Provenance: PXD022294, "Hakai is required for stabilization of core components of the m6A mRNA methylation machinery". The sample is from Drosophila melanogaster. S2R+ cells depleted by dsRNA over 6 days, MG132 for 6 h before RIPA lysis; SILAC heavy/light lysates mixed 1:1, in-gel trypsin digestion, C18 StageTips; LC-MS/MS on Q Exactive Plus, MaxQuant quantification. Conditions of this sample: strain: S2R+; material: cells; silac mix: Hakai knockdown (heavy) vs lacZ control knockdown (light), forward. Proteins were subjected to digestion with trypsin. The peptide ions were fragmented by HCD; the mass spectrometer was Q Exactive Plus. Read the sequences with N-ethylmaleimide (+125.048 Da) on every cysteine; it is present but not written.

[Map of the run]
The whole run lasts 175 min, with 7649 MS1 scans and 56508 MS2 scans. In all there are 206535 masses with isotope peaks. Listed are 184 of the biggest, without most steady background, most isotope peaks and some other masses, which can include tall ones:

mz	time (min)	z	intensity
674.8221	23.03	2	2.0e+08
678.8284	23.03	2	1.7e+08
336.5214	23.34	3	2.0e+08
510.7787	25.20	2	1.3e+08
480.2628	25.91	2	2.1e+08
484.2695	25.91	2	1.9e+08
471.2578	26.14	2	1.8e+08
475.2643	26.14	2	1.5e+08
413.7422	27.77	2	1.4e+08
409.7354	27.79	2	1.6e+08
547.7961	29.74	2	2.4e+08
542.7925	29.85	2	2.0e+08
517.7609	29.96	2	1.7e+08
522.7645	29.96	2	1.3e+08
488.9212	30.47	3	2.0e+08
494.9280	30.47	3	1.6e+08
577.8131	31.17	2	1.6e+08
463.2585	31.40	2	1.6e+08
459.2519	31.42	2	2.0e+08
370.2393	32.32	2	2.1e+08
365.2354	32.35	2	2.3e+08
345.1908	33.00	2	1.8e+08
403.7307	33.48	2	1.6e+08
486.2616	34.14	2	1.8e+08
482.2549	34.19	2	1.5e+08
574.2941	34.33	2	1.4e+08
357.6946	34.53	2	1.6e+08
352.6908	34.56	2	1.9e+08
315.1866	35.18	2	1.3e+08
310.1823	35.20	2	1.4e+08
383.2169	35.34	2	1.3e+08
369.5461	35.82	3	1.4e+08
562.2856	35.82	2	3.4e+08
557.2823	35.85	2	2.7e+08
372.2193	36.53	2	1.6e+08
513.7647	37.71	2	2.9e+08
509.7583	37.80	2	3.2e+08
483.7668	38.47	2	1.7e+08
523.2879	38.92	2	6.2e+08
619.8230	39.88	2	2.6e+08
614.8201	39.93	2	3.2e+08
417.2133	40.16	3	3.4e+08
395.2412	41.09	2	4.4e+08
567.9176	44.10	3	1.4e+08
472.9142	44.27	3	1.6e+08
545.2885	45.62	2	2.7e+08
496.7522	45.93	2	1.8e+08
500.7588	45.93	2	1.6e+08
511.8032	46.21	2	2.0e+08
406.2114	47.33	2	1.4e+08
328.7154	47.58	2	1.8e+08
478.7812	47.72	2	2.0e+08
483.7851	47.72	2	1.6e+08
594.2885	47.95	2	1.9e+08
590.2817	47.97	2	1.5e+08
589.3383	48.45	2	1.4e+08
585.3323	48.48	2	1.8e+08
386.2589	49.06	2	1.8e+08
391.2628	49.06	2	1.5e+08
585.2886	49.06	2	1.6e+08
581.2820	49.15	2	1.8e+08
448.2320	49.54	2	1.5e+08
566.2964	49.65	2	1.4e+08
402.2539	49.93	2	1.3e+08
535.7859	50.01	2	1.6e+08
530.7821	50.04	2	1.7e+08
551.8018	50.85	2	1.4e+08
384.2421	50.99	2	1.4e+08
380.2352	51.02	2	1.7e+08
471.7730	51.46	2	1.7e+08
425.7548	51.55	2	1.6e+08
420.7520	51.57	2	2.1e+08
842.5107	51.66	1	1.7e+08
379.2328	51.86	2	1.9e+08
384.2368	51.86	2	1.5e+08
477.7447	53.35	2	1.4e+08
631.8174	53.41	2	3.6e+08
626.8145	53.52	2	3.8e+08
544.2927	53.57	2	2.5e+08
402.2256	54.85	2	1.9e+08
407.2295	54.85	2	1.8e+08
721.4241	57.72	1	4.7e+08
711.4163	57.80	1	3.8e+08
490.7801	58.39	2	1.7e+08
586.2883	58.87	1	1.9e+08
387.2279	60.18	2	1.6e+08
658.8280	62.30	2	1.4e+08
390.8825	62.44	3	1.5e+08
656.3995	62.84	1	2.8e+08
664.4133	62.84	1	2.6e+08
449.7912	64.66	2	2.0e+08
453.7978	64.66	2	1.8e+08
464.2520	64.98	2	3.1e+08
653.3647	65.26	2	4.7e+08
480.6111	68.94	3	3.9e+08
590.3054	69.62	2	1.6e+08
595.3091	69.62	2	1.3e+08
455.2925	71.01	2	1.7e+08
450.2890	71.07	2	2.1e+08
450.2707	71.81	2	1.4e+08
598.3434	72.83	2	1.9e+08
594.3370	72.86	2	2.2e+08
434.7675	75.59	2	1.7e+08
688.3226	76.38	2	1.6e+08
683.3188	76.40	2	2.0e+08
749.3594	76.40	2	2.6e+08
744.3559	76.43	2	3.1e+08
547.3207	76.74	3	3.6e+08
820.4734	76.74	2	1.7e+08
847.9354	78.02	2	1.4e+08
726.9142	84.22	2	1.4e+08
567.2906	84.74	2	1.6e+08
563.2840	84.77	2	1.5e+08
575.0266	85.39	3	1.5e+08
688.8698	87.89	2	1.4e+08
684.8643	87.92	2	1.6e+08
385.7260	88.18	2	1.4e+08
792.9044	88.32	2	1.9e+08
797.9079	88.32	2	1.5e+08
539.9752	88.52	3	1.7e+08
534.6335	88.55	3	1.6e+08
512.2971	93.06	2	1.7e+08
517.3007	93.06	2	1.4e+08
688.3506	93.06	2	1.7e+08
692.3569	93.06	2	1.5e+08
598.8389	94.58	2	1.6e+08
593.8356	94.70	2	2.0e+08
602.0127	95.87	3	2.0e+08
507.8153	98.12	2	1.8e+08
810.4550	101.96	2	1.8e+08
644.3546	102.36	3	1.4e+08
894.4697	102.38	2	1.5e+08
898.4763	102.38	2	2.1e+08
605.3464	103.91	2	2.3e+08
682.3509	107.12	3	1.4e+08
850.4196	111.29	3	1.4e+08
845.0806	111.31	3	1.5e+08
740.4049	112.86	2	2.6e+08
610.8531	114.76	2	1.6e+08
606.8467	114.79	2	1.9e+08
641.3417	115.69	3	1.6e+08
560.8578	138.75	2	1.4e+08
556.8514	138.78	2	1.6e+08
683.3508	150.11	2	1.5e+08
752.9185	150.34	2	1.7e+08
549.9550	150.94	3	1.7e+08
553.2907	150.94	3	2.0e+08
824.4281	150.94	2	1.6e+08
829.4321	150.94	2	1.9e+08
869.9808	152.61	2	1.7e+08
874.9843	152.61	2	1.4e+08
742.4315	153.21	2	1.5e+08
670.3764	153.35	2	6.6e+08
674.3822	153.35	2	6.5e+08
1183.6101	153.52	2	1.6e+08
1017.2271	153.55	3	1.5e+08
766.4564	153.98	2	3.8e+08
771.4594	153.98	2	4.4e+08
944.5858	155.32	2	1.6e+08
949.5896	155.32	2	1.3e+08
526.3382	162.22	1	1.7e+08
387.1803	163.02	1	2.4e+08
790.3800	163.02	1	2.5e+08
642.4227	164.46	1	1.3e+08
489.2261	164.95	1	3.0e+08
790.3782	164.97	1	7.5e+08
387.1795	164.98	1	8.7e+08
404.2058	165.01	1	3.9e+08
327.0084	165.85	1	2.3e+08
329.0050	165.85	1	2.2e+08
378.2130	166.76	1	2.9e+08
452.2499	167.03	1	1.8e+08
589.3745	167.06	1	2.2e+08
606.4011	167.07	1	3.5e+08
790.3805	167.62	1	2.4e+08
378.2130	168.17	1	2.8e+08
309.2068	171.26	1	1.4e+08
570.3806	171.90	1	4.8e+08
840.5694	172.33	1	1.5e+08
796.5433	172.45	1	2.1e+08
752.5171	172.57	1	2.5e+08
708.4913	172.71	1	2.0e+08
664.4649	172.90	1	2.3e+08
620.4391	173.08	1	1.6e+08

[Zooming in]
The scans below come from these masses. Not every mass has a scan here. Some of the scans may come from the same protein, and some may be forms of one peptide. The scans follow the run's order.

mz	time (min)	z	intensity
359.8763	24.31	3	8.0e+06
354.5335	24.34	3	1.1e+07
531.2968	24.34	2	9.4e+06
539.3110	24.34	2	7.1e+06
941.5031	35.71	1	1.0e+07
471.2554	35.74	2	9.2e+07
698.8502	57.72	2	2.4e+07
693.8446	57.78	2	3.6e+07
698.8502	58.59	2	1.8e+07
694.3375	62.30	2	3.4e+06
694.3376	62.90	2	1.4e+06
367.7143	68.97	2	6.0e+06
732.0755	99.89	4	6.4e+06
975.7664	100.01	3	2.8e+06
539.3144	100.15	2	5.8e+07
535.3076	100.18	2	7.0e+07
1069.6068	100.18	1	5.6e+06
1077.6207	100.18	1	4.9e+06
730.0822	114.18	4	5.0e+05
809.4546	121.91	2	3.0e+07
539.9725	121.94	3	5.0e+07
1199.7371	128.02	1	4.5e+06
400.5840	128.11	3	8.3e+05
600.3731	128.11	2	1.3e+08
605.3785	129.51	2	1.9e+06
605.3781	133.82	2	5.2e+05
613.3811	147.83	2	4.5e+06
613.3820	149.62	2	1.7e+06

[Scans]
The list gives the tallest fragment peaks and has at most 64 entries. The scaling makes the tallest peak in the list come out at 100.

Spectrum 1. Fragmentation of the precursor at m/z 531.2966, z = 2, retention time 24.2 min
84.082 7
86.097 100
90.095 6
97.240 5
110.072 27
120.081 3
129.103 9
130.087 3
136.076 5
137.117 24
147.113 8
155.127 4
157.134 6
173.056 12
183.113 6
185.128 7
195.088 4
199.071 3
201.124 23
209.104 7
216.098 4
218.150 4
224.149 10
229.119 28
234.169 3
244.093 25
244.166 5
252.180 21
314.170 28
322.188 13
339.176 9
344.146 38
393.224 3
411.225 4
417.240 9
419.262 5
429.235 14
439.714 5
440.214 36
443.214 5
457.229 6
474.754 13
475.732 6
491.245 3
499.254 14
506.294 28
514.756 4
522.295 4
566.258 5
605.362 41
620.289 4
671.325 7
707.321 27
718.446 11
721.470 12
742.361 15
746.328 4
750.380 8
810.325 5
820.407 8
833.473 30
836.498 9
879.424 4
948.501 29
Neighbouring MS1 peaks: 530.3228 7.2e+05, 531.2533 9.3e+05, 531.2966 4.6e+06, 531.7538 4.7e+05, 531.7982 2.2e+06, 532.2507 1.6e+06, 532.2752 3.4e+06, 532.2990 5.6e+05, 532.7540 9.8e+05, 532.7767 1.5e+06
ID: IDDIVSGSKK, confident, 99%
Protein: T-complex protein 1 subunit gamma (CCT3, P48605)
Marked peaks: 84.082 (K-NH3 immonium) | 86.097 (L/I immonium) | 129.103 (y_1-H2O) | 130.087 (y_1-NH3) | 147.113 (y_1) | 201.124 (a_2) | 229.119 (b_2) | 344.146 (b_3) | 417.240 (y_8++) | 419.262 (y_4) | 429.235 (a_4) | 443.214 (DDIV internal) | 457.229 (b_4) | 474.754 (y_9++) | 506.294 (y_5) | 522.295 (prec-H2O++) | 605.362 (y_6) | 718.446 (y_7) | 833.473 (y_8) | 948.501 (y_9)

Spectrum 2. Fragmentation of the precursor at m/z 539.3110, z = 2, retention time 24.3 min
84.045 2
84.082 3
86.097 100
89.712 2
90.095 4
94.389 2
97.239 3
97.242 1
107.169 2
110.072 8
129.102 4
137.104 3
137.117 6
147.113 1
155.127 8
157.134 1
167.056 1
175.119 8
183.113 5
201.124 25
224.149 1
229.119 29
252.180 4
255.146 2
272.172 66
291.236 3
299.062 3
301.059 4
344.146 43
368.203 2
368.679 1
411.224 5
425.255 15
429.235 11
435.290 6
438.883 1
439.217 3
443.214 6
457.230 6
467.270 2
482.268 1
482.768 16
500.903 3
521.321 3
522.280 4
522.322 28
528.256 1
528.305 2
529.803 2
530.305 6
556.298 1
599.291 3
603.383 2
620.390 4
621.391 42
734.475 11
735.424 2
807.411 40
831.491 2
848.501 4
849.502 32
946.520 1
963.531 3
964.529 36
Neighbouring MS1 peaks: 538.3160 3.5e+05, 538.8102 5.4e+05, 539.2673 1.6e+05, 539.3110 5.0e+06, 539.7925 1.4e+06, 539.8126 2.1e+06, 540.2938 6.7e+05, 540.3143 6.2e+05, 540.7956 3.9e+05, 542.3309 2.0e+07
Compared with scan 1, this peptide measures about 16.03 Da heavier. Recurring here: that scan's b_2, b_3 and b_4. Moved by the same mass: scan 1's y_4 to 435.290, y_5 to 522.322, y_6 to 621.391, y_7 to 734.475, y_8 to 849.502.
ID: IDDIVSGSK[Label:13C(6)15N(2)]K[Label:13C(6)15N(2)], confident, 99%
Protein: T-complex protein 1 subunit gamma (CCT3, P48605)
Marked peaks: 86.097 (L/I immonium) | 137.117 (y_1-H2O) | 155.127 (y_1) | 201.124 (a_2) | 224.149 (SK[Label:13C(6)15N(2)] internal) | 229.119 (b_2) | 291.236 (y_2) | 344.146 (b_3) | 368.203 (SGSK[Label:13C(6)15N(2)] internal) | 425.255 (y_8++) | 429.235 (a_4) | 435.290 (y_4) | 439.217 (b_4-H2O) | 443.214 (DDIV internal) | 457.230 (b_4) | 482.768 (y_9++) | 522.322 (y_5) | 528.305 (a_5) | 530.305 (prec-H2O++) | 556.298 (b_5) | 603.383 (y_6-H2O) | 621.391 (y_6) | 734.475 (y_7) | 831.491 (y_8-H2O) | 849.502 (y_8) | 946.520 (y_9-H2O) | 964.529 (y_9)

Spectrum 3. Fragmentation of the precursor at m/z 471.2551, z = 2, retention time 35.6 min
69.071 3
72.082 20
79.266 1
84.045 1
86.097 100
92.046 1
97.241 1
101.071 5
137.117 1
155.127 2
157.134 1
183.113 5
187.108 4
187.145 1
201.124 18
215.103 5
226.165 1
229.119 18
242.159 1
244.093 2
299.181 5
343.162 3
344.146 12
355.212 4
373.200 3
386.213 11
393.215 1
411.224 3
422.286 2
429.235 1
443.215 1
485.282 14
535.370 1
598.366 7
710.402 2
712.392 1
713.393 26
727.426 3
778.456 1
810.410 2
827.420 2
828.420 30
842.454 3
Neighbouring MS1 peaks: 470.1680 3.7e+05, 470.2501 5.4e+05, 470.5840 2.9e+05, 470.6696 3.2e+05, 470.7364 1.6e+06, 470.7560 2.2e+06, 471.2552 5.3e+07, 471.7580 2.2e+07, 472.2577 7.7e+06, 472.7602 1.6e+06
Relative to scan 2, the neutral mass is about 136.11 Da lighter. The peaks in common include that scan's b_2, b_3 and y_1. Moved by the same mass: scan 2's y_4 to 299.181 (y_3 here), y_5 to 386.213 (y_4 here), y_6 to 485.282 (y_5 here), y_7 to 598.366 (y_6 here), y_8 to 713.393 (y_7 here).
ID: IDDIVSGSK[Label:13C(6)15N(2)], confident, 99%
Protein: T-complex protein 1 subunit gamma (CCT3, P48605)
Marked peaks: 72.082 (V immonium) | 86.097 (L/I immonium) | 137.117 (y_1-H2O) | 155.127 (y_1) | 187.108 (VS internal) | 201.124 (a_2) | 229.119 (b_2) | 242.159 (y_2) | 299.181 (y_3) | 344.146 (b_3) | 386.213 (y_4) | 443.215 (DDIV internal) | 485.282 (y_5) | 598.366 (y_6) | 713.393 (y_7) | 810.410 (y_8-H2O) | 828.420 (y_8)

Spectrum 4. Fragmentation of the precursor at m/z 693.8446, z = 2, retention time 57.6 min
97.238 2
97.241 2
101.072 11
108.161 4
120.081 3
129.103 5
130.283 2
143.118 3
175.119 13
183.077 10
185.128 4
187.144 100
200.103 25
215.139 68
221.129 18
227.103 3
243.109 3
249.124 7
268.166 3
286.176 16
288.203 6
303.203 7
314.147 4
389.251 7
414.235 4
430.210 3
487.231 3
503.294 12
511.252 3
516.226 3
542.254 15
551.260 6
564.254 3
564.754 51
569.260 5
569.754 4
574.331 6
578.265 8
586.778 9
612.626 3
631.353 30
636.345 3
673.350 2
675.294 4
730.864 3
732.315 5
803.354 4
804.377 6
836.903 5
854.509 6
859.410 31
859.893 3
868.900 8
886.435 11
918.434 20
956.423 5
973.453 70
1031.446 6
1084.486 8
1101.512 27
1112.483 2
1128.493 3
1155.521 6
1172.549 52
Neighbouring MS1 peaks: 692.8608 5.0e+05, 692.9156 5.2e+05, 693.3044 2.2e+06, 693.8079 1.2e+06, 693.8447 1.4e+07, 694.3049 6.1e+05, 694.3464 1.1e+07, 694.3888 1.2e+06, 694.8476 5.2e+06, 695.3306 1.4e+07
ID: TLAQNCGANTIR, confident, 99%
Protein: T-complex protein 1 subunit gamma (CCT3, P48605)
Marked peaks: 101.072 (Q immonium) | 175.119 (y_1) | 185.128 (LA internal) | 187.144 (a_2) | 200.103 (AQ internal) | 215.139 (b_2) | 243.109 (QN internal) | 268.166 (b_3-H2O) | 286.176 (b_3) | 288.203 (y_2) | 314.147 (AQN internal) | 389.251 (y_3) | 414.235 (b_4) | 430.210 (y_7++) | 487.231 (y_8++) | 503.294 (y_4) | 511.252 (b_5-NH3) | 542.254 (y_9-H2O++) | 551.260 (y_9++) | 574.331 (y_5) | 578.265 (y_10-NH3++) | 586.778 (y_10++) | 631.353 (y_6) | 859.410 (y_7) | 956.423 (y_8-NH3) | 973.453 (y_8) | 1084.486 (y_9-NH3) | 1101.512 (y_9) | 1155.521 (y_10-NH3) | 1172.549 (y_10)

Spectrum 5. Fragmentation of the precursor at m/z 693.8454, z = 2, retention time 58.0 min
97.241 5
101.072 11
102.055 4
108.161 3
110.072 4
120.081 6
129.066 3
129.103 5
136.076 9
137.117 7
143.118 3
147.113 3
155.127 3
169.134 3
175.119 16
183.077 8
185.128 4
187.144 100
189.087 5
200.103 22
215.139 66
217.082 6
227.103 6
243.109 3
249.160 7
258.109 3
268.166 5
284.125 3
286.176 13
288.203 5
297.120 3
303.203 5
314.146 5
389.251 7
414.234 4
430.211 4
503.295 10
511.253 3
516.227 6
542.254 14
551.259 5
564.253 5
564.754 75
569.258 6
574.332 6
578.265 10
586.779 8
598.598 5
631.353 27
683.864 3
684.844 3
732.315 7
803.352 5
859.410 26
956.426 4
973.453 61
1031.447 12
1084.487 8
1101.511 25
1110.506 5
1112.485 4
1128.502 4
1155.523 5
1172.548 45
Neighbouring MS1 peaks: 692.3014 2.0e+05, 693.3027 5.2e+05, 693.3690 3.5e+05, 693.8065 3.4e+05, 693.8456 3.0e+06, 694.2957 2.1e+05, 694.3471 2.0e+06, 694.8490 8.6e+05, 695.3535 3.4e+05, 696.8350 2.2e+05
Same precursor as scan 4 and at about the same time. Shared peaks include that scan's y_6, y_7, y_7++, y_8, y_9, y_9++, y_10 and y_10++.
ID: TLAQNCGANTIR, confident, 99%
Protein: T-complex protein 1 subunit gamma (CCT3, P48605)
Marked peaks: 101.072 (Q immonium) | 129.066 (GA internal) | 175.119 (y_1) | 185.128 (LA internal) | 187.144 (a_2) | 200.103 (AQ internal) | 215.139 (b_2) | 243.109 (QN internal) | 268.166 (b_3-H2O) | 286.176 (b_3) | 288.203 (y_2) | 314.146 (AQN internal) | 389.251 (y_3) | 414.234 (b_4) | 430.211 (y_7++) | 503.295 (y_4) | 511.253 (b_5-NH3) | 542.254 (y_9-H2O++) | 551.259 (y_9++) | 574.332 (y_5) | 578.265 (y_10-NH3++) | 586.779 (y_10++) | 631.353 (y_6) | 684.844 (prec-H2O++) | 859.410 (y_7) | 956.426 (y_8-NH3) | 973.453 (y_8) | 1084.487 (y_9-NH3) | 1101.511 (y_9) | 1155.523 (y_10-NH3) | 1172.548 (y_10)

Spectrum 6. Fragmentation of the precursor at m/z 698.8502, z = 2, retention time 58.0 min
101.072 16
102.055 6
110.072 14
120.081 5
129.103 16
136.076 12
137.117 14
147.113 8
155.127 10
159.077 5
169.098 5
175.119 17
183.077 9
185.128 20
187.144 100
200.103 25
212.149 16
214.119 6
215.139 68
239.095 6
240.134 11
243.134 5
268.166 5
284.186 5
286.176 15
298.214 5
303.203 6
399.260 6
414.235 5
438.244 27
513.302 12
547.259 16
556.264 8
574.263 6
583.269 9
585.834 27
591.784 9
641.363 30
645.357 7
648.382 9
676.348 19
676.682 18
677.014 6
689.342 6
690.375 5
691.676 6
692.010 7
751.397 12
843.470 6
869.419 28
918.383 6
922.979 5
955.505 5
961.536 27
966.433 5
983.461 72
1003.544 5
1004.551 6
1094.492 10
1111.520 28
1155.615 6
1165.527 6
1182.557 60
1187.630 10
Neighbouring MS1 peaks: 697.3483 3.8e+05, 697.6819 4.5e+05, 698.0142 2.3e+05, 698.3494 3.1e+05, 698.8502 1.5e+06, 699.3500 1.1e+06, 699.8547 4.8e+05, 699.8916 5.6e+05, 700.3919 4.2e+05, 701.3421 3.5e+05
Compared with scan 5, this peptide measures about 10.01 Da heavier. Recurring here: scan 5's b_2, b_3 and b_4. Moved by the same mass: that scan's y_1 to 185.128, y_2 to 298.214, y_3 to 399.260, y_4 to 513.302, y_6 to 641.363.
ID: TLAQNCGANTIR[Label:13C(6)15N(4)], confident, 99%
Protein: T-complex protein 1 subunit gamma (CCT3, P48605)
Marked peaks: 101.072 (Q immonium) | 185.128 (y_1) | 187.144 (a_2) | 200.103 (AQ internal) | 215.139 (b_2) | 268.166 (b_3-H2O) | 286.176 (b_3) | 298.214 (y_2) | 399.260 (y_3) | 414.235 (b_4) | 513.302 (y_4) | 547.259 (y_9-H2O++) | 556.264 (y_9++) | 583.269 (y_10-NH3++) | 591.784 (y_10++) | 641.363 (y_6) | 869.419 (y_7) | 966.433 (y_8-NH3) | 983.461 (y_8) | 1094.492 (y_9-NH3) | 1111.520 (y_9) | 1165.527 (y_10-NH3) | 1182.557 (y_10)

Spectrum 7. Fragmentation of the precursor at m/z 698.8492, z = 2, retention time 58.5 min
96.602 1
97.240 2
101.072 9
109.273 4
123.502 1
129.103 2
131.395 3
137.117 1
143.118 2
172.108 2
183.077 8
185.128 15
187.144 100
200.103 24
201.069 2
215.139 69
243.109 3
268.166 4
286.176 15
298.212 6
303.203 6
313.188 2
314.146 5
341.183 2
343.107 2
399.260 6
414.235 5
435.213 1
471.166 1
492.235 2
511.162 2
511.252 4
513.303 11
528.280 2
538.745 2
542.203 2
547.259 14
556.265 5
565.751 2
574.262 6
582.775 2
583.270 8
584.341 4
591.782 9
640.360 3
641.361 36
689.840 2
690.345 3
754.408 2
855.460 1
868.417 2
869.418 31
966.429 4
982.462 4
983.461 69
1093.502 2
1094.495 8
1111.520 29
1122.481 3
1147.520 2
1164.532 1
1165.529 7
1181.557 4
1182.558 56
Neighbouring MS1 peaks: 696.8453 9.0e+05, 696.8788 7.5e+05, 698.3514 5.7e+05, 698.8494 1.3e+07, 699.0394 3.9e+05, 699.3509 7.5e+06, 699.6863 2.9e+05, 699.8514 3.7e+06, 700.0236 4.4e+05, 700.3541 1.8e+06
The same precursor as scan 6 and at about the same time. Recurring here: scan 6's y_4, y_6, y_7, y_8, y_9, y_9++, y_10 and y_10++.
ID: TLAQNCGANTIR[Label:13C(6)15N(4)], confident, 99%
Protein: T-complex protein 1 subunit gamma (CCT3, P48605)
Marked peaks: 101.072 (Q immonium) | 172.108 (AQ-CO internal) | 185.128 (y_1) | 187.144 (a_2) | 200.103 (AQ internal) | 215.139 (b_2) | 243.109 (QN internal) | 268.166 (b_3-H2O) | 286.176 (b_3) | 298.212 (y_2) | 313.188 (LAQ internal) | 314.146 (AQN internal) | 343.107 (NC internal) | 399.260 (y_3) | 414.235 (b_4) | 435.213 (y_7++) | 471.166 (QNC internal) | 492.235 (y_8++) | 511.252 (b_5-NH3) | 513.303 (y_4) | 528.280 (b_5) | 542.203 (AQNC internal) | 547.259 (y_9-H2O++) | 556.265 (y_9++) | 582.775 (y_10-H2O++) | 583.270 (y_10-NH3++) | 584.341 (y_5) | 591.782 (y_10++) | 641.361 (y_6) | 689.840 (prec-H2O++) | 690.345 (prec-H2O++ iso1) | 869.418 (y_7) | 966.429 (y_8-NH3) | 983.461 (y_8) | 1093.502 (y_9-H2O) | 1094.495 (y_9-NH3) | 1111.520 (y_9) | 1165.529 (y_10-NH3) | 1182.558 (y_10)

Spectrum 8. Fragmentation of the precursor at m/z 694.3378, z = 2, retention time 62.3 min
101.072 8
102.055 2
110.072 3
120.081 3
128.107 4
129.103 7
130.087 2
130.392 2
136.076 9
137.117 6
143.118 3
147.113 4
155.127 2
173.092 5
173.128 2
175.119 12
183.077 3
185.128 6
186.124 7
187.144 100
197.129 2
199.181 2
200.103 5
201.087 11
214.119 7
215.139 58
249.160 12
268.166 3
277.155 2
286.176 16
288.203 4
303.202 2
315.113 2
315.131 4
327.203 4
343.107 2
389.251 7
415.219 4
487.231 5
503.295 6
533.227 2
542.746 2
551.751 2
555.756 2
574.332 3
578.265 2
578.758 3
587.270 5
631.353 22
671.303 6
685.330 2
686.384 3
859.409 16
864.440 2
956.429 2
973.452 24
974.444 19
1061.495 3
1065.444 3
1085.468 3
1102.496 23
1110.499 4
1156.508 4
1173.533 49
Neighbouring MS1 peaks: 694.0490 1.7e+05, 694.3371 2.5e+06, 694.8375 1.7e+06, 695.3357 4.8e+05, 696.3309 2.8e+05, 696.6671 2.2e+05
Against scan 5, this peptide measures about 0.98 Da heavier. Recurring here: scan 5's y_1, y_2, y_3, y_4, y_5, y_6, y_7 and y_8. Moved by the same mass, divided by the ion's charge: scan 5's b_4 to 415.219, y_9 to 1102.496, y_9++ to 551.751, y_10 to 1173.533, y_10++ to 587.270.
ID: TLAQ[Deamidated]NCGANTIR, confident, 99%
Protein: T-complex protein 1 subunit gamma (CCT3, P48605)
Marked peaks: 173.092 (AQ[Deamidated]-CO internal) | 175.119 (y_1) | 185.128 (LA internal) | 187.144 (a_2) | 197.129 (b_2-H2O) | 201.087 (AQ[Deamidated] internal) | 215.139 (b_2) | 268.166 (b_3-H2O) | 286.176 (b_3) | 288.203 (y_2) | 315.113 (NC-CO internal) | 315.131 (AQ[Deamidated]N internal) | 343.107 (NC internal) | 389.251 (y_3) | 415.219 (b_4) | 487.231 (y_8++) | 503.295 (y_4) | 542.746 (y_9-H2O++) | 551.751 (y_9++) | 574.332 (y_5) | 578.265 (y_10-H2O++) | 578.758 (y_10-NH3++) | 587.270 (y_10++) | 631.353 (y_6) | 685.330 (prec-H2O++) | 859.409 (y_7) | 956.429 (y_8-NH3) | 973.452 (y_8) | 1085.468 (y_9-NH3) | 1102.496 (y_9) | 1156.508 (y_10-NH3) | 1173.533 (y_10)

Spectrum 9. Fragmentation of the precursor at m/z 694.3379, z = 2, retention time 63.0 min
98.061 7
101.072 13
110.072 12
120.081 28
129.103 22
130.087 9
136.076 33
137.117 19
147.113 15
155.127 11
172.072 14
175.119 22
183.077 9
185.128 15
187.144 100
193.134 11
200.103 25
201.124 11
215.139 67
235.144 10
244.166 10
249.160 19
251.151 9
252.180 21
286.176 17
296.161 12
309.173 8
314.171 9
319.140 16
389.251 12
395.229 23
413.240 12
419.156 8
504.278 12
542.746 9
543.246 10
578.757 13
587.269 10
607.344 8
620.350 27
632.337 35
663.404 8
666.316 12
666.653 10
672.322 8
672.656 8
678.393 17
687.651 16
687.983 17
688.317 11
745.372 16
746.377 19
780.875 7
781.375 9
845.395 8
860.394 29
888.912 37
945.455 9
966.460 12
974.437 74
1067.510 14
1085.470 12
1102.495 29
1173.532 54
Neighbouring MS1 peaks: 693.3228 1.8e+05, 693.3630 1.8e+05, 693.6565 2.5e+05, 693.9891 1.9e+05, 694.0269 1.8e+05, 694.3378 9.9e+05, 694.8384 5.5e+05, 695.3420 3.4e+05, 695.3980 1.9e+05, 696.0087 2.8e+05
The same precursor as scan 8. A modification may sit on another residue here, which would move the fragments between the two sites. Recurring here: scan 8's b_2, b_3, y_1, y_3, y_9, y_10 and y_10++.
ID: TLAQNCGAN[Deamidated]TIR, confident, 99%
Protein: T-complex protein 1 subunit gamma (CCT3, P48605)
Marked peaks: 101.072 (Q immonium) | 175.119 (y_1) | 185.128 (LA internal) | 187.144 (a_2) | 200.103 (AQ internal) | 215.139 (b_2) | 286.176 (b_3) | 389.251 (y_3) | 504.278 (y_4) | 542.746 (y_9-H2O++) | 543.246 (y_9-H2O++ iso1) | 578.757 (y_10-NH3++) | 587.269 (y_10++) | 632.337 (y_6) | 860.394 (y_7) | 974.437 (y_8) | 1085.470 (y_9-NH3) | 1102.495 (y_9) | 1173.532 (y_10)

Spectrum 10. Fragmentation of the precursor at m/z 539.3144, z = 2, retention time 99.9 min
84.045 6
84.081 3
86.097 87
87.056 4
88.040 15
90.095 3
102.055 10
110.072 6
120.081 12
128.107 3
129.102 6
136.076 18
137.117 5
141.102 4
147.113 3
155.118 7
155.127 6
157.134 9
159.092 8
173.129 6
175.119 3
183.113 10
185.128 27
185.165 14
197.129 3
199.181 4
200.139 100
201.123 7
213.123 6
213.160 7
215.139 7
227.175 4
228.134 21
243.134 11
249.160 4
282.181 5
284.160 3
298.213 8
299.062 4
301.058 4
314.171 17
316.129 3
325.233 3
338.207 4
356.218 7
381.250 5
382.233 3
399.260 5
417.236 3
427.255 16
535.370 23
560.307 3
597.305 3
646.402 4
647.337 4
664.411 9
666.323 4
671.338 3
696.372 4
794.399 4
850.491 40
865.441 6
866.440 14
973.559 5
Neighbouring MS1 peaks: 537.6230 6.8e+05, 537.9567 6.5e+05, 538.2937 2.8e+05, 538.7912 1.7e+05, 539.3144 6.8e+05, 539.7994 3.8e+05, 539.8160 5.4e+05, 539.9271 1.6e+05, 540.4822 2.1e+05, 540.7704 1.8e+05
ID: NIWEPLAVK[Label:13C(6)15N(2)], confident, 99%
Protein: T-complex protein 1 subunit gamma (CCT3, P48605)
Marked peaks: 84.045 (E-H2O immonium) | 86.097 (L/I immonium) | 87.056 (a_1) | 102.055 (E immonium) | 137.117 (y_1-H2O) | 155.127 (y_1) | 157.134 (LA-CO internal) | 159.092 (W immonium) | 185.128 (LA internal) | 200.139 (a_2) | 228.134 (b_2) | 282.181 (PLA internal) | 316.129 (WE internal) | 325.233 (y_3) | 381.250 (PLAV internal) | 417.236 (y_7-NH3++) | 535.370 (y_5) | 646.402 (y_6-H2O) | 664.411 (y_6) | 850.491 (y_7)

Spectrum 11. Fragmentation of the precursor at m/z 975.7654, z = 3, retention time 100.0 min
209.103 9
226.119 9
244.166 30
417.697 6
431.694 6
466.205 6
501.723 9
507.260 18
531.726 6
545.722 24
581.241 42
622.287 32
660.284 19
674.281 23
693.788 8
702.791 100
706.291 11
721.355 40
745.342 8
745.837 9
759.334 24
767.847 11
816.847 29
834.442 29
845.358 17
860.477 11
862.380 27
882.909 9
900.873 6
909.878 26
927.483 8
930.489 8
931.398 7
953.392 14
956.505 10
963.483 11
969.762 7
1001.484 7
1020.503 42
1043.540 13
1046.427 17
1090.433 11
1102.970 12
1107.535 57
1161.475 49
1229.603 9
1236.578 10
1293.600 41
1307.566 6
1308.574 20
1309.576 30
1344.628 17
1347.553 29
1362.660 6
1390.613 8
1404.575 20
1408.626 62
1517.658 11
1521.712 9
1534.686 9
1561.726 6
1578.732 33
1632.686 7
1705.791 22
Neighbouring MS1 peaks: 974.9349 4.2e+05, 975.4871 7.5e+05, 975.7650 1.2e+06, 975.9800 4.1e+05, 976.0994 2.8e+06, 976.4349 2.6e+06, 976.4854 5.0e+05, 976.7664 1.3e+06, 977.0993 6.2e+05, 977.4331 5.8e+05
ID: HASHTGDGVCAWGIDGESGEIVDM[Oxidation]NVK, confident, 99%
Protein: T-complex protein 1 subunit gamma (CCT3, P48605)
Marked peaks: 209.103 (b_2) | 431.694 (b_9++) | 507.260 (y_4) | 545.722 (b_10++) | 581.241 (b_11++) | 622.287 (y_5) | 674.281 (b_12++) | 693.788 (b_13-H2O++) | 702.791 (b_13++) | 706.291 (b_7) | 721.355 (y_6) | 759.334 (b_14++) | 816.847 (b_15++) | 834.442 (y_7) | 845.358 (b_16++) | 862.380 (b_9) | 882.909 (y_16++) | 900.873 (b_17-H2O++) | 909.878 (b_17++) | 953.392 (b_18++) | 956.505 (y_9-CH4SO) | 963.483 (y_8) | 969.762 (prec-H2O+++) | 1020.503 (y_9) | 1043.540 (y_10-CH4SO) | 1046.427 (b_20++) | 1090.433 (b_10) | 1102.970 (b_21++) | 1107.535 (y_10) | 1161.475 (b_11) | 1229.603 (y_12-CH4SO) | 1236.578 (y_11) | 1293.600 (y_12) | 1344.628 (y_13-CH4SO) | 1347.553 (b_12) | 1390.613 (y_13-H2O) | 1404.575 (b_13) | 1408.626 (y_13) | 1517.658 (b_14) | 1521.712 (y_14) | 1578.732 (y_15) | 1632.686 (b_15)

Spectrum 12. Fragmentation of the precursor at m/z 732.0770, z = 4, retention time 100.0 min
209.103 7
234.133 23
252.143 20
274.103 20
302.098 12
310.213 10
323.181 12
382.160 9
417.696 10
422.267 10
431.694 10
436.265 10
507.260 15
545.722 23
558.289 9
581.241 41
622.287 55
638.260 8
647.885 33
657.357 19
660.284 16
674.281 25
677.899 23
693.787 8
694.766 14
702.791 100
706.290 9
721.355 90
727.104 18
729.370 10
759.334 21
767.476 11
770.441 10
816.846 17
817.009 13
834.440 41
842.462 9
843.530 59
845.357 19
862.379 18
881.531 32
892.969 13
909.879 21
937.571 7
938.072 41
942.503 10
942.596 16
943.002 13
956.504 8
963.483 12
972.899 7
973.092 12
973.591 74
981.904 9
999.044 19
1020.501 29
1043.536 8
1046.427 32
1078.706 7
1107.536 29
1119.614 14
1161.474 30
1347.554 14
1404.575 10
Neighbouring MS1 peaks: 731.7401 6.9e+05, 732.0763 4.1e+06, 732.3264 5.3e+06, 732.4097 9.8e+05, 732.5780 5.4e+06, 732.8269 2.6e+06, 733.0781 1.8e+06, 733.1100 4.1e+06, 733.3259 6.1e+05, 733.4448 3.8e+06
Same neutral mass as scan 11, at another charge and at about the same time. Recurring here: that scan's b_20++, y_4, y_5, y_6, y_7, y_8, y_9 and y_10.
ID: HASHTGDGVCAWGIDGESGEIVDM[Oxidation]NVK, confident, 99%
Protein: T-complex protein 1 subunit gamma (CCT3, P48605)
Marked peaks: 209.103 (b_2) | 274.103 (TGD internal) | 302.098 (DGE internal) | 382.160 (b_8++) | 431.694 (b_9++) | 507.260 (y_4) | 545.722 (b_10++) | 558.289 (y_5-CH4SO) | 581.241 (b_11++) | 622.287 (y_5) | 657.357 (y_6-CH4SO) | 674.281 (b_12++) | 693.787 (b_13-H2O++) | 702.791 (b_13++) | 706.290 (b_7) | 721.355 (y_6) | 759.334 (b_14++) | 770.441 (y_7-CH4SO) | 816.846 (b_15++) | 834.440 (y_7) | 845.357 (b_16++) | 862.379 (b_9) | 909.879 (b_17++) | 956.504 (y_9-CH4SO) | 963.483 (y_8) | 972.899 (b_19-H2O++) | 981.904 (b_19++) | 1020.501 (y_9) | 1043.536 (y_10-CH4SO) | 1046.427 (b_20++) | 1107.536 (y_10) | 1161.474 (b_11) | 1347.554 (b_12) | 1404.575 (b_13)

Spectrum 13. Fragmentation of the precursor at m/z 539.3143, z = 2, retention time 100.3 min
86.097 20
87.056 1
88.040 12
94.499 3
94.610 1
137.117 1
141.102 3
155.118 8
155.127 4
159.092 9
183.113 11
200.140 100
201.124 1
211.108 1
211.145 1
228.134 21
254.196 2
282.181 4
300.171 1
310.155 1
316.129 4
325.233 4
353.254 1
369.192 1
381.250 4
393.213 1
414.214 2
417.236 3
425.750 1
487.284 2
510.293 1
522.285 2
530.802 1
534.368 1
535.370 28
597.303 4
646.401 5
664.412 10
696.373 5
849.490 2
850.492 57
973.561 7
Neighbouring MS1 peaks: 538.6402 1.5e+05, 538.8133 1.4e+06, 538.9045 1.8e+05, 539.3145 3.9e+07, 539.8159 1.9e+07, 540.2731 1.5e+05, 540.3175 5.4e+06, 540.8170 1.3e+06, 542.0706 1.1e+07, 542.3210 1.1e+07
Same precursor as scan 10 and at about the same time. Recurring here: scan 10's b_2, y_1, y_3, y_5, y_6 and y_7.
ID: NIWEPLAVK[Label:13C(6)15N(2)], confident, 99%
Protein: T-complex protein 1 subunit gamma (CCT3, P48605)
Marked peaks: 86.097 (L/I immonium) | 87.056 (a_1) | 137.117 (y_1-H2O) | 155.127 (y_1) | 159.092 (W immonium) | 200.140 (a_2) | 211.108 (b_2-NH3) | 211.145 (PL internal) | 228.134 (b_2) | 254.196 (y_2) | 282.181 (PLA internal) | 300.171 (IW internal) | 316.129 (WE internal) | 325.233 (y_3) | 381.250 (PLAV internal) | 414.214 (b_3) | 417.236 (y_7-NH3++) | 425.750 (y_7++) | 530.802 (prec-NH3++) | 535.370 (y_5) | 646.401 (y_6-H2O) | 664.412 (y_6) | 850.492 (y_7)

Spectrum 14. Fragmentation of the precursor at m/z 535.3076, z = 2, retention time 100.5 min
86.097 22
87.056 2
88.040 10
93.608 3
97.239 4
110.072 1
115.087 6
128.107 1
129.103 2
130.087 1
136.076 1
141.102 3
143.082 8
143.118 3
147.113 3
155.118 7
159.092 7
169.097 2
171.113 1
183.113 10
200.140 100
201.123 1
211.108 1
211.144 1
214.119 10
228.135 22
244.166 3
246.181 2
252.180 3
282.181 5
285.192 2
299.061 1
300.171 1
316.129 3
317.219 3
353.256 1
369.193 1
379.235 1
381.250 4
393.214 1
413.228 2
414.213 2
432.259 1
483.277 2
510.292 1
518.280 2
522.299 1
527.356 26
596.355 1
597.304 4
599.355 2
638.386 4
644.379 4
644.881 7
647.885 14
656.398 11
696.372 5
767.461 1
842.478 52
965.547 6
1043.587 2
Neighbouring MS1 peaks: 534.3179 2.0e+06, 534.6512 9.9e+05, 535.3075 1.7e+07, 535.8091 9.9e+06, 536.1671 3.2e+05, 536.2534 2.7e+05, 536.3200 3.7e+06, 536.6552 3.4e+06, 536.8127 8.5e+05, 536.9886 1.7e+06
Compared with scan 13, the neutral mass is about 8.01 Da lighter. Recurring here: scan 13's b_2 and b_3. Moved by the same mass: that scan's y_1 to 147.113, y_2 to 246.181, y_3 to 317.219, y_5 to 527.356, y_6 to 656.398.
ID: NIWEPLAVK, confident, 99%
Protein: T-complex protein 1 subunit gamma (CCT3, P48605)
Marked peaks: 86.097 (L/I immonium) | 87.056 (a_1) | 129.103 (y_1-H2O) | 130.087 (y_1-NH3) | 143.118 (AV-CO internal) | 147.113 (y_1) | 159.092 (W immonium) | 171.113 (AV internal) | 200.140 (a_2) | 211.108 (b_2-NH3) | 211.144 (PL internal) | 228.135 (b_2) | 246.181 (y_2) | 282.181 (PLA internal) | 300.171 (IW internal) | 316.129 (WE internal) | 317.219 (y_3) | 381.250 (PLAV internal) | 413.228 (y_7-NH3++) | 414.213 (b_3) | 527.356 (y_5) | 638.386 (y_6-H2O) | 656.398 (y_6) | 842.478 (y_7)

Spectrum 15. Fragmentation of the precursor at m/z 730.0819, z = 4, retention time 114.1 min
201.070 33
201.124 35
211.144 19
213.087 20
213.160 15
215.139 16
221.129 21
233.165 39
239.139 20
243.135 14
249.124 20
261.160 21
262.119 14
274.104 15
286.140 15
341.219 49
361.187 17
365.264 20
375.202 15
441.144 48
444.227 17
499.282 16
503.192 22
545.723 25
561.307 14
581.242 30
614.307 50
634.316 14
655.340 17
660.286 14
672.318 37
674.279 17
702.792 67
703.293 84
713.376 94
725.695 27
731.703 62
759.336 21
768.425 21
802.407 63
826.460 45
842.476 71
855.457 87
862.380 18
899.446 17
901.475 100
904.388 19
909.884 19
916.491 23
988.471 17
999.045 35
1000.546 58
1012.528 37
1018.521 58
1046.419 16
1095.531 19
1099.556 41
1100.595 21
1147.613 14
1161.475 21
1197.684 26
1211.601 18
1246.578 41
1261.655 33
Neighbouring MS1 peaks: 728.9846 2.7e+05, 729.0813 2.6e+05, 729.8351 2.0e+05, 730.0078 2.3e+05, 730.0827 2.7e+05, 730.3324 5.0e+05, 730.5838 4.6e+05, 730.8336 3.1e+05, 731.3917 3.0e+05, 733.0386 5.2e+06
Relative to scan 11, this peptide measures about 7.98 Da lighter. Recurring here: that scan's b_10++, b_11, b_11++, b_12++, b_13++, b_14++, b_17++ and b_20++. Shifted by that mass: that scan's y_4 to 499.282, y_5 to 614.307, y_6 to 713.376, y_7 to 826.460, y_9 to 1012.528.
ID: HASHTGDGVCAWGIDGESGEIVDMNVK[Label:13C(6)15N(2)], fairly confident, 90%
Protein: T-complex protein 1 subunit gamma (CCT3, P48605)
Marked peaks: 274.104 (TGD internal) | 286.140 (GID internal) | 499.282 (y_4) | 545.723 (b_10++) | 581.242 (b_11++) | 614.307 (y_5) | 674.279 (b_12++) | 702.792 (b_13++) | 703.293 (b_13++ iso1) | 713.376 (y_6) | 759.336 (b_14++) | 826.460 (y_7) | 862.380 (b_9) | 909.884 (b_17++) | 1012.528 (y_9) | 1046.419 (b_20++) | 1099.556 (y_10) | 1161.475 (b_11)

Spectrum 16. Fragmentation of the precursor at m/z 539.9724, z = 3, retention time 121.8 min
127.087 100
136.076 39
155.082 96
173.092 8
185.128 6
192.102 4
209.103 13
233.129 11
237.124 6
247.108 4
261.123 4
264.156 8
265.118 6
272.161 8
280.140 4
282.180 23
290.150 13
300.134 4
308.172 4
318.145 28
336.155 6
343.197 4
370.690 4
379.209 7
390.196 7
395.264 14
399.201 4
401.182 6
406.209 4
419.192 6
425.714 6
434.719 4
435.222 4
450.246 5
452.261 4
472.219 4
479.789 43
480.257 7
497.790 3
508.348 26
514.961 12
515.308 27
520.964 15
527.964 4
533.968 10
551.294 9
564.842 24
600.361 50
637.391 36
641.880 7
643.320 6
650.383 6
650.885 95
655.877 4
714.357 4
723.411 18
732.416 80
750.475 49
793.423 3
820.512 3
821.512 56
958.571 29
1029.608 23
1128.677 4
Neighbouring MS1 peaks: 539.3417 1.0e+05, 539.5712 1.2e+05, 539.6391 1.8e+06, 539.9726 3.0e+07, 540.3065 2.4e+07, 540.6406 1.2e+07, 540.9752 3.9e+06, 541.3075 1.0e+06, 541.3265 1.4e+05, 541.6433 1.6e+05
ID: GPYTAVAHALEIIPR[Label:13C(6)15N(4)], confident, 99%
Protein: T-complex protein 1 subunit gamma (CCT3, P48605)
Marked peaks: 127.087 (a_2) | 136.076 (Y immonium) | 155.082 (b_2) | 173.092 (TA internal) | 185.128 (y_1) | 209.103 (AH internal) | 233.129 (PY-CO internal) | 237.124 (YT-CO internal) | 247.108 (YT-H2O internal) | 261.123 (PY internal) | 265.118 (YT internal) | 272.161 (TAV internal) | 280.140 (AHA internal) | 282.180 (y_2) | 290.150 (a_3) | 300.134 (b_3-H2O) | 308.172 (VAH internal) | 318.145 (b_3) | 336.155 (YTA internal) | 343.197 (TAVA internal) | 379.209 (AVAH internal) | 390.196 (b_8-H2O++) | 395.264 (y_3) | 399.201 (b_8++) | 401.182 (b_4-H2O) | 419.192 (b_4) | 425.714 (b_9-H2O++) | 434.719 (b_9++) | 435.222 (YTAV internal) | 472.219 (b_5-H2O) | 479.789 (y_8++) | 508.348 (y_4) | 515.308 (y_9++) | 520.964 (y_14+++) | 533.968 (prec-H2O+++) | 564.842 (y_10++) | 600.361 (y_11++) | 637.391 (y_5) | 641.880 (y_12-H2O++) | 650.885 (y_12++) | 723.411 (y_13-H2O++) | 732.416 (y_13++) | 750.475 (y_6) | 821.512 (y_7) | 958.571 (y_8) | 1029.608 (y_9) | 1128.677 (y_10)

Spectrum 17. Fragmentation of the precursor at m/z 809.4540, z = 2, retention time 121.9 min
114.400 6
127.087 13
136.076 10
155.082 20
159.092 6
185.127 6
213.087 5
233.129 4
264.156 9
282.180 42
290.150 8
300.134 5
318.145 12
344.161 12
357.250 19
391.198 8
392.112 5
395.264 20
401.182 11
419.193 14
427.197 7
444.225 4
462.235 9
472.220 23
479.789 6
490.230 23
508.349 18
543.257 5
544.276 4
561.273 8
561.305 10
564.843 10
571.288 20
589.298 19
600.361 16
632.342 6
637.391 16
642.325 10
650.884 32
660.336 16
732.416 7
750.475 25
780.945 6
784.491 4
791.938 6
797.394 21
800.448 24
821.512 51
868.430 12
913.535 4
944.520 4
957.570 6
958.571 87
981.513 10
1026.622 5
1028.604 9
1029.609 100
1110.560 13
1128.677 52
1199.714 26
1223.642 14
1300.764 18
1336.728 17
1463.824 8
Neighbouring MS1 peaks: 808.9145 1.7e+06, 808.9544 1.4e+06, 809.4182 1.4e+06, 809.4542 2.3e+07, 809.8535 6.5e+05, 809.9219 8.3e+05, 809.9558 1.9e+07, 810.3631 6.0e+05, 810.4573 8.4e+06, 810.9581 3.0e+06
Same neutral mass as scan 16, at another charge and at about the same time. The peaks in common include scan 16's y_8, y_8++, y_9, y_10, y_10++, y_11++, y_12++ and y_13++.
ID: GPYTAVAHALEIIPR[Label:13C(6)15N(4)], confident, 99%
Protein: T-complex protein 1 subunit gamma (CCT3, P48605)
Marked peaks: 127.087 (a_2) | 136.076 (Y immonium) | 155.082 (b_2) | 185.127 (y_1) | 282.180 (y_2) | 290.150 (a_3) | 300.134 (b_3-H2O) | 318.145 (b_3) | 391.198 (a_4) | 395.264 (y_3) | 401.182 (b_4-H2O) | 419.193 (b_4) | 462.235 (a_5) | 472.220 (b_5-H2O) | 479.789 (y_8++) | 490.230 (b_5) | 508.349 (y_4) | 561.305 (a_6) | 564.843 (y_10++) | 571.288 (b_6-H2O) | 589.298 (b_6) | 600.361 (y_11++) | 632.342 (a_7) | 637.391 (y_5) | 642.325 (b_7-H2O) | 650.884 (y_12++) | 660.336 (b_7) | 732.416 (y_13++) | 750.475 (y_6) | 780.945 (y_14++) | 797.394 (b_8) | 800.448 (prec-H2O++) | 821.512 (y_7) | 868.430 (b_9) | 958.571 (y_8) | 981.513 (b_10) | 1029.609 (y_9) | 1110.560 (b_11) | 1128.677 (y_10) | 1199.714 (y_11) | 1223.642 (b_12) | 1300.764 (y_12) | 1336.728 (b_13) | 1463.824 (y_13)

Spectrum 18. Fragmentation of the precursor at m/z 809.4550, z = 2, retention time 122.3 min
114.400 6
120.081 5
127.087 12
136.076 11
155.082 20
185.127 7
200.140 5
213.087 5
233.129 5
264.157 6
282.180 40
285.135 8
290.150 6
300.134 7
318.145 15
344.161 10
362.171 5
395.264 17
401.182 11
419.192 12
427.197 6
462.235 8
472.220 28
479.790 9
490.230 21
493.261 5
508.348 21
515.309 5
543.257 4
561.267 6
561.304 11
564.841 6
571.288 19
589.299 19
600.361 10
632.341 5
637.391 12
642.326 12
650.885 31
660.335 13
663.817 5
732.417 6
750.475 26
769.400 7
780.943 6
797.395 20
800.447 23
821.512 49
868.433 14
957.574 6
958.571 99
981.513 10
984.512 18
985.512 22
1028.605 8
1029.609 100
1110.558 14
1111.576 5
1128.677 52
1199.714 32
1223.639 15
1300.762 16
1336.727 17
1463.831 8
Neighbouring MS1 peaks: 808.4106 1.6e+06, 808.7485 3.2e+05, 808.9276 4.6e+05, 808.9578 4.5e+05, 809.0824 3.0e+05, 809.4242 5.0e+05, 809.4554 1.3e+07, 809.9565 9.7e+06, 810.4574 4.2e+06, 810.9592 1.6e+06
Same neutral mass as scan 16, at another charge. Shared peaks include scan 16's y_8++, y_9, y_9++, y_10, y_10++, y_11++, y_12++ and y_13++.
ID: GPYTAVAHALEIIPR[Label:13C(6)15N(4)], confident, 99%
Protein: T-complex protein 1 subunit gamma (CCT3, P48605)
Marked peaks: 127.087 (a_2) | 136.076 (Y immonium) | 155.082 (b_2) | 185.127 (y_1) | 282.180 (y_2) | 290.150 (a_3) | 300.134 (b_3-H2O) | 318.145 (b_3) | 344.161 (PYT-H2O internal) | 362.171 (PYT internal) | 395.264 (y_3) | 401.182 (b_4-H2O) | 419.192 (b_4) | 462.235 (a_5) | 472.220 (b_5-H2O) | 479.790 (y_8++) | 490.230 (b_5) | 508.348 (y_4) | 515.309 (y_9++) | 561.304 (a_6) | 564.841 (y_10++) | 571.288 (b_6-H2O) | 589.299 (b_6) | 600.361 (y_11++) | 632.341 (a_7) | 637.391 (y_5) | 642.326 (b_7-H2O) | 650.885 (y_12++) | 660.335 (b_7) | 732.417 (y_13++) | 750.475 (y_6) | 769.400 (a_8) | 780.943 (y_14++) | 797.395 (b_8) | 800.447 (prec-H2O++) | 821.512 (y_7) | 868.433 (b_9) | 958.571 (y_8) | 981.513 (b_10) | 1029.609 (y_9) | 1110.558 (b_11) | 1128.677 (y_10) | 1199.714 (y_11) | 1223.639 (b_12) | 1300.762 (y_12) | 1336.727 (b_13) | 1463.831 (y_13)

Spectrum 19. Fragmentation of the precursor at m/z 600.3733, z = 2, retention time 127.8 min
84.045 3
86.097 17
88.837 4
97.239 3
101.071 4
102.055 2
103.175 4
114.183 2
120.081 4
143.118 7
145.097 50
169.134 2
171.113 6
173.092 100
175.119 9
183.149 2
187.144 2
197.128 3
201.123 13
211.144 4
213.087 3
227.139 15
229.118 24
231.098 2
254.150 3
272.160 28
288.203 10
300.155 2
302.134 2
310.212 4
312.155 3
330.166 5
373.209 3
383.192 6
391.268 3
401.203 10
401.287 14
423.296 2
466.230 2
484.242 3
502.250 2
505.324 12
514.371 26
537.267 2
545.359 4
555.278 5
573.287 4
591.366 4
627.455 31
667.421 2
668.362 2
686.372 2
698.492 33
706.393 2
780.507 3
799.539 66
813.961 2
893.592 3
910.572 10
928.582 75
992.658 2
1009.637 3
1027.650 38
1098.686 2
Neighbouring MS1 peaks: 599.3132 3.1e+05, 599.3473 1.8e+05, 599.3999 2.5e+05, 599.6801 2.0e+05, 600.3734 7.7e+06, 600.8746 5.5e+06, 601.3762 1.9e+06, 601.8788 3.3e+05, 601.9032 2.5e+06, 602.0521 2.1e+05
ID: TAVETAILLLR, confident, 99%
Protein: T-complex protein 1 subunit gamma (CCT3, P48605)
Marked peaks: 84.045 (E-H2O immonium) | 86.097 (L/I immonium) | 102.055 (E immonium) | 143.118 (AV-CO internal) | 145.097 (a_2) | 171.113 (AV internal) | 173.092 (b_2) | 175.119 (y_1) | 201.123 (VE-CO internal) | 213.087 (ET-H2O internal) | 229.118 (VE internal) | 231.098 (ET internal) | 254.150 (b_3-H2O) | 272.160 (b_3) | 288.203 (y_2) | 300.155 (AVE internal) | 302.134 (ETA internal) | 312.155 (VET-H2O internal) | 330.166 (VET internal) | 373.209 (a_4) | 383.192 (b_4-H2O) | 391.268 (y_7-H2O++) | 401.203 (b_4) | 401.287 (y_3) | 484.242 (b_5-H2O) | 502.250 (b_5) | 505.324 (y_9-H2O++) | 514.371 (y_4) | 555.278 (b_6-H2O) | 573.287 (b_6) | 591.366 (prec-H2O++) | 627.455 (y_5) | 668.362 (b_7-H2O) | 686.372 (b_7) | 698.492 (y_6) | 799.539 (y_7) | 910.572 (y_8-H2O) | 928.582 (y_8) | 1009.637 (y_9-H2O) | 1027.650 (y_9) | 1098.686 (y_10)

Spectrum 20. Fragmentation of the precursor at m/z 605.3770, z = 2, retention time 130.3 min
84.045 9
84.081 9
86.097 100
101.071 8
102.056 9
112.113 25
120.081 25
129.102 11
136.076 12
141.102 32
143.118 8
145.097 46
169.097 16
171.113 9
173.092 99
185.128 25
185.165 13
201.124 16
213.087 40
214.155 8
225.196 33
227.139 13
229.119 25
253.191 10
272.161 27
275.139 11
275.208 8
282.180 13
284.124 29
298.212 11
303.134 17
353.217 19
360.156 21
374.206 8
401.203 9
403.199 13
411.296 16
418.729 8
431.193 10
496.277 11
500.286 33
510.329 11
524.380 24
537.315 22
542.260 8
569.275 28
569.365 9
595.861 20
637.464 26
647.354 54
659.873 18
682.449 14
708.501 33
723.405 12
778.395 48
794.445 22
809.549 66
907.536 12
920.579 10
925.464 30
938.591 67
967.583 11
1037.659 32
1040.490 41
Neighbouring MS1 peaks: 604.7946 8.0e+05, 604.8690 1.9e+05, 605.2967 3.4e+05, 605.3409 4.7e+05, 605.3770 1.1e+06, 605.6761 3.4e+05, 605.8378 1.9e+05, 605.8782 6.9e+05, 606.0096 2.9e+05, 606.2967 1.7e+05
Against scan 19, the neutral mass is about 10.01 Da heavier. Shared peaks include scan 19's b_2, b_3 and b_4. Moved by the same mass: that scan's y_1 to 185.128, y_2 to 298.212, y_3 to 411.296, y_4 to 524.380, y_5 to 637.464.
ID: TAVETAILLLR[Label:13C(6)15N(4)], confident, 99%
Protein: T-complex protein 1 subunit gamma (CCT3, P48605)
Marked peaks: 84.045 (E-H2O immonium) | 86.097 (L/I immonium) | 102.056 (E immonium) | 143.118 (AV-CO internal) | 145.097 (a_2) | 171.113 (AV internal) | 173.092 (b_2) | 185.128 (y_1) | 201.124 (VE-CO internal) | 229.119 (VE internal) | 272.161 (b_3) | 298.212 (y_2) | 401.203 (b_4) | 411.296 (y_3) | 510.329 (y_9-H2O++) | 524.380 (y_4) | 637.464 (y_5) | 708.501 (y_6) | 809.549 (y_7) | 920.579 (y_8-H2O) | 938.591 (y_8) | 1037.659 (y_9)

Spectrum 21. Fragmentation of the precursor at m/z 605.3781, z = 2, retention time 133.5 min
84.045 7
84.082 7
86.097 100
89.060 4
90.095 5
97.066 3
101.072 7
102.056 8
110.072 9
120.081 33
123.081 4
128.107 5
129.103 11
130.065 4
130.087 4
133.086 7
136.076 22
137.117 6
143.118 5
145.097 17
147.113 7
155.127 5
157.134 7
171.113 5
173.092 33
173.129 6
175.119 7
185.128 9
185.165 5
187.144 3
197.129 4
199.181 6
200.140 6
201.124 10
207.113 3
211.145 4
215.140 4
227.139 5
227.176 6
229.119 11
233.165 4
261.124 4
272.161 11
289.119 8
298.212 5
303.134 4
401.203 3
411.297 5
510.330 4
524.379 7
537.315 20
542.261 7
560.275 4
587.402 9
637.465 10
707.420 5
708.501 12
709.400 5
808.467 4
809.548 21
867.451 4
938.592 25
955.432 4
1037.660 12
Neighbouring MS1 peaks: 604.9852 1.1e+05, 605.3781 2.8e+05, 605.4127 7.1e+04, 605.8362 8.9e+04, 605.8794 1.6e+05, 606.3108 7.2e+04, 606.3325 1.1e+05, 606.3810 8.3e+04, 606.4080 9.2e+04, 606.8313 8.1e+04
The same precursor as scan 20, but 3 min later. Shared peaks include scan 20's y_2, y_3, y_4, y_5, y_6, y_7, y_8 and y_9.
ID: TAVETAILLLR[Label:13C(6)15N(4)], confident, 99%
Protein: T-complex protein 1 subunit gamma (CCT3, P48605)
Marked peaks: 84.045 (E-H2O immonium) | 86.097 (L/I immonium) | 102.056 (E immonium) | 143.118 (AV-CO internal) | 145.097 (a_2) | 171.113 (AV internal) | 173.092 (b_2) | 185.128 (y_1) | 199.181 (IL-CO internal) | 201.124 (VE-CO internal) | 227.176 (IL internal) | 229.119 (VE internal) | 272.161 (b_3) | 298.212 (y_2) | 401.203 (b_4) | 411.297 (y_3) | 510.330 (y_9-H2O++) | 524.379 (y_4) | 637.465 (y_5) | 708.501 (y_6) | 809.548 (y_7) | 938.592 (y_8) | 1037.660 (y_9)

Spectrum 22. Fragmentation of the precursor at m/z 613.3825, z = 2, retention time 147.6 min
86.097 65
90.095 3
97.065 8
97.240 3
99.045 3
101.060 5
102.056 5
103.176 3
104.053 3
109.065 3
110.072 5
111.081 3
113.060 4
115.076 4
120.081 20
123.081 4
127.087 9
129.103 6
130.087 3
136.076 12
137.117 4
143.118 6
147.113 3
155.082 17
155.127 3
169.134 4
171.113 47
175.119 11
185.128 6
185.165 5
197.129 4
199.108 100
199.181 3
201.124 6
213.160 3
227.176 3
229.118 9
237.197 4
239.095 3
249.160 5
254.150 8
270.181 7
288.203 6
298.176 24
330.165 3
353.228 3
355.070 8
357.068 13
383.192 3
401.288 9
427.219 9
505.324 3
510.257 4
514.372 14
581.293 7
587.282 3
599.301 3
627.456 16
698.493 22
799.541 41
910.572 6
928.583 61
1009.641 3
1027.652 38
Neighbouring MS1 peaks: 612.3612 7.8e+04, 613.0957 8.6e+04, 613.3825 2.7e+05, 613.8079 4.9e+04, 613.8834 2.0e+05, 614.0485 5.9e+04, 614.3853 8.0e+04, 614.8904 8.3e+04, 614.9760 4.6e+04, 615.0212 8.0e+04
Compared with scan 19, this peptide measures about 26.02 Da heavier. The peaks in common include scan 19's y_2, y_3, y_4, y_5, y_6, y_7, y_8 and y_9. Moved by the same mass: scan 19's b_2 to 199.108, b_3 to 298.176, b_4 to 427.219, b_6 to 599.301.
ID: [Delta:H(2)C(2)]-TAVETAILLLR, tentative, 60%
Protein: T-complex protein 1 subunit gamma (CCT3, P48605), if the peptide is right
Marked peaks: 86.097 (L/I immonium) | 102.056 (E immonium) | 171.113 (a_2) | 175.119 (y_1) | 185.128 (AI internal) | 199.108 (b_2) | 199.181 (IL-CO internal) | 201.124 (VE-CO internal) | 227.176 (IL internal) | 229.118 (VE internal) | 270.181 (a_3) | 288.203 (y_2) | 298.176 (b_3) | 330.165 (VET internal) | 401.288 (y_3) | 427.219 (b_4) | 505.324 (y_9-H2O++) | 510.257 (b_5-H2O) | 514.372 (y_4) | 581.293 (b_6-H2O) | 599.301 (b_6) | 627.456 (y_5) | 698.493 (y_6) | 799.541 (y_7) | 910.572 (y_8-H2O) | 928.583 (y_8) | 1009.641 (y_9-H2O) | 1027.652 (y_9)

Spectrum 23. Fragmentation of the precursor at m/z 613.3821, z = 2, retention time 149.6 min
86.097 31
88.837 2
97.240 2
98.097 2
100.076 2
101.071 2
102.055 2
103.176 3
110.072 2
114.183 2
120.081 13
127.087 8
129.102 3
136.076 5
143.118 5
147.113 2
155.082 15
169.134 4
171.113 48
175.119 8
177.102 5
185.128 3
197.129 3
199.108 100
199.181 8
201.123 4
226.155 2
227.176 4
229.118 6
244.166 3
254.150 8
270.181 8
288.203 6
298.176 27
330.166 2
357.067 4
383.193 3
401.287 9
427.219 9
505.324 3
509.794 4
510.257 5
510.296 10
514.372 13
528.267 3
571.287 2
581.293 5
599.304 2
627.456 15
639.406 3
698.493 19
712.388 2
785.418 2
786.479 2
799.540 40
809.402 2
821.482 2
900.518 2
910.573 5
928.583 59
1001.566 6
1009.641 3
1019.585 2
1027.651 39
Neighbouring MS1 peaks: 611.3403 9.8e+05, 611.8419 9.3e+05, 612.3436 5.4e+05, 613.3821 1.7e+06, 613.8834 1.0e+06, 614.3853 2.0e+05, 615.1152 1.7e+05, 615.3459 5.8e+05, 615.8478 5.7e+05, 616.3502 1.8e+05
Compared with scan 19, this peptide measures about 26.02 Da heavier. The peaks in common include scan 19's y_2, y_3, y_4, y_5, y_6, y_7, y_8 and y_9. Shifted by that mass: that scan's b_2 to 199.108, b_3 to 298.176, b_4 to 427.219, b_5 to 528.267, b_6 to 599.304.
ID: [Delta:H(2)C(2)]-TAVETAILLLR, leaning, 70%
Protein: T-complex protein 1 subunit gamma (CCT3, P48605), if the peptide is right
Marked peaks: 86.097 (L/I immonium) | 100.076 (a_1) | 102.055 (E immonium) | 171.113 (a_2) | 175.119 (y_1) | 185.128 (AI internal) | 199.108 (b_2) | 199.181 (IL-CO internal) | 201.123 (VE-CO internal) | 227.176 (IL internal) | 229.118 (VE internal) | 270.181 (a_3) | 288.203 (y_2) | 298.176 (b_3) | 330.166 (VET internal) | 401.287 (y_3) | 427.219 (b_4) | 505.324 (y_9-H2O++) | 510.257 (b_5-H2O) | 514.372 (y_4) | 528.267 (b_5) | 581.293 (b_6-H2O) | 599.304 (b_6) | 627.456 (y_5) | 698.493 (y_6) | 712.388 (b_7) | 799.540 (y_7) | 910.573 (y_8-H2O) | 928.583 (y_8) | 1009.641 (y_9-H2O) | 1027.651 (y_9)

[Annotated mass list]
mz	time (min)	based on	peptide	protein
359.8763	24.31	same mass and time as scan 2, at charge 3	IDDIVSGSK[Label:13C(6)15N(2)]K[Label:13C(6)15N(2)]	CCT3
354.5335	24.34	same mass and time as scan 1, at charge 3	IDDIVSGSKK	CCT3
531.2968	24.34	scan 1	IDDIVSGSKK	CCT3
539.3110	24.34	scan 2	IDDIVSGSK[Label:13C(6)15N(2)]K[Label:13C(6)15N(2)]	CCT3
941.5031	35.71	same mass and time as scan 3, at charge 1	IDDIVSGSK[Label:13C(6)15N(2)]	CCT3
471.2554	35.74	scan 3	IDDIVSGSK[Label:13C(6)15N(2)]	CCT3
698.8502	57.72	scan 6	TLAQNCGANTIR[Label:13C(6)15N(4)]	CCT3
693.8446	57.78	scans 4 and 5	TLAQNCGANTIR	CCT3
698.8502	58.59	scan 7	TLAQNCGANTIR[Label:13C(6)15N(4)]	CCT3
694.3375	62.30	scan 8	TLAQ[Deamidated]NCGANTIR	CCT3
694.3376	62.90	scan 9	TLAQNCGAN[Deamidated]TIR	CCT3
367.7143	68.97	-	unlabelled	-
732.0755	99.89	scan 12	HASHTGDGVCAWGIDGESGEIVDM[Oxidation]NVK	CCT3
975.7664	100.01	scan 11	HASHTGDGVCAWGIDGESGEIVDM[Oxidation]NVK	CCT3
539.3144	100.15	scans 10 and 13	NIWEPLAVK[Label:13C(6)15N(2)]	CCT3
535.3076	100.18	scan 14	NIWEPLAVK	CCT3
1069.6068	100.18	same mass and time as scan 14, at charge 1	NIWEPLAVK	CCT3
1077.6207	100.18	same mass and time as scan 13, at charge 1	NIWEPLAVK[Label:13C(6)15N(2)]	CCT3
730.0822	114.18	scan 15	HASHTGDGVCAWGIDGESGEIVDMNVK[Label:13C(6)15N(2)]	CCT3
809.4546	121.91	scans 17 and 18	GPYTAVAHALEIIPR[Label:13C(6)15N(4)]	CCT3
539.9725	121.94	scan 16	GPYTAVAHALEIIPR[Label:13C(6)15N(4)]	CCT3
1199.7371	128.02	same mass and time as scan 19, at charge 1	TAVETAILLLR	CCT3
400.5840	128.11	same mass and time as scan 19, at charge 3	TAVETAILLLR	CCT3
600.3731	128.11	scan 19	TAVETAILLLR	CCT3
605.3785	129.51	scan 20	TAVETAILLLR[Label:13C(6)15N(4)]	CCT3
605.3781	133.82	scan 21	TAVETAILLLR[Label:13C(6)15N(4)]	CCT3
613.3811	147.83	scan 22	[Delta:H(2)C(2)]-TAVETAILLLR (uncertain)	CCT3, if the peptide is right
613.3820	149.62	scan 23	[Delta:H(2)C(2)]-TAVETAILLLR (uncertain)	CCT3, if the peptide is right

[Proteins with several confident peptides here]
- Scans 1, 2, 3, 4, 5, 6, 7, 8, 9, 10, 11, 12, 13, 14, 15, 16, 17, 18, 19, 20 and 21: 7 peptides of T-complex protein 1 subunit gamma (CCT3, P48605). These scans cover residues 431-457, 466-501 and 507-527 of its 544 residues. Scans 22 and 23 may belong here too.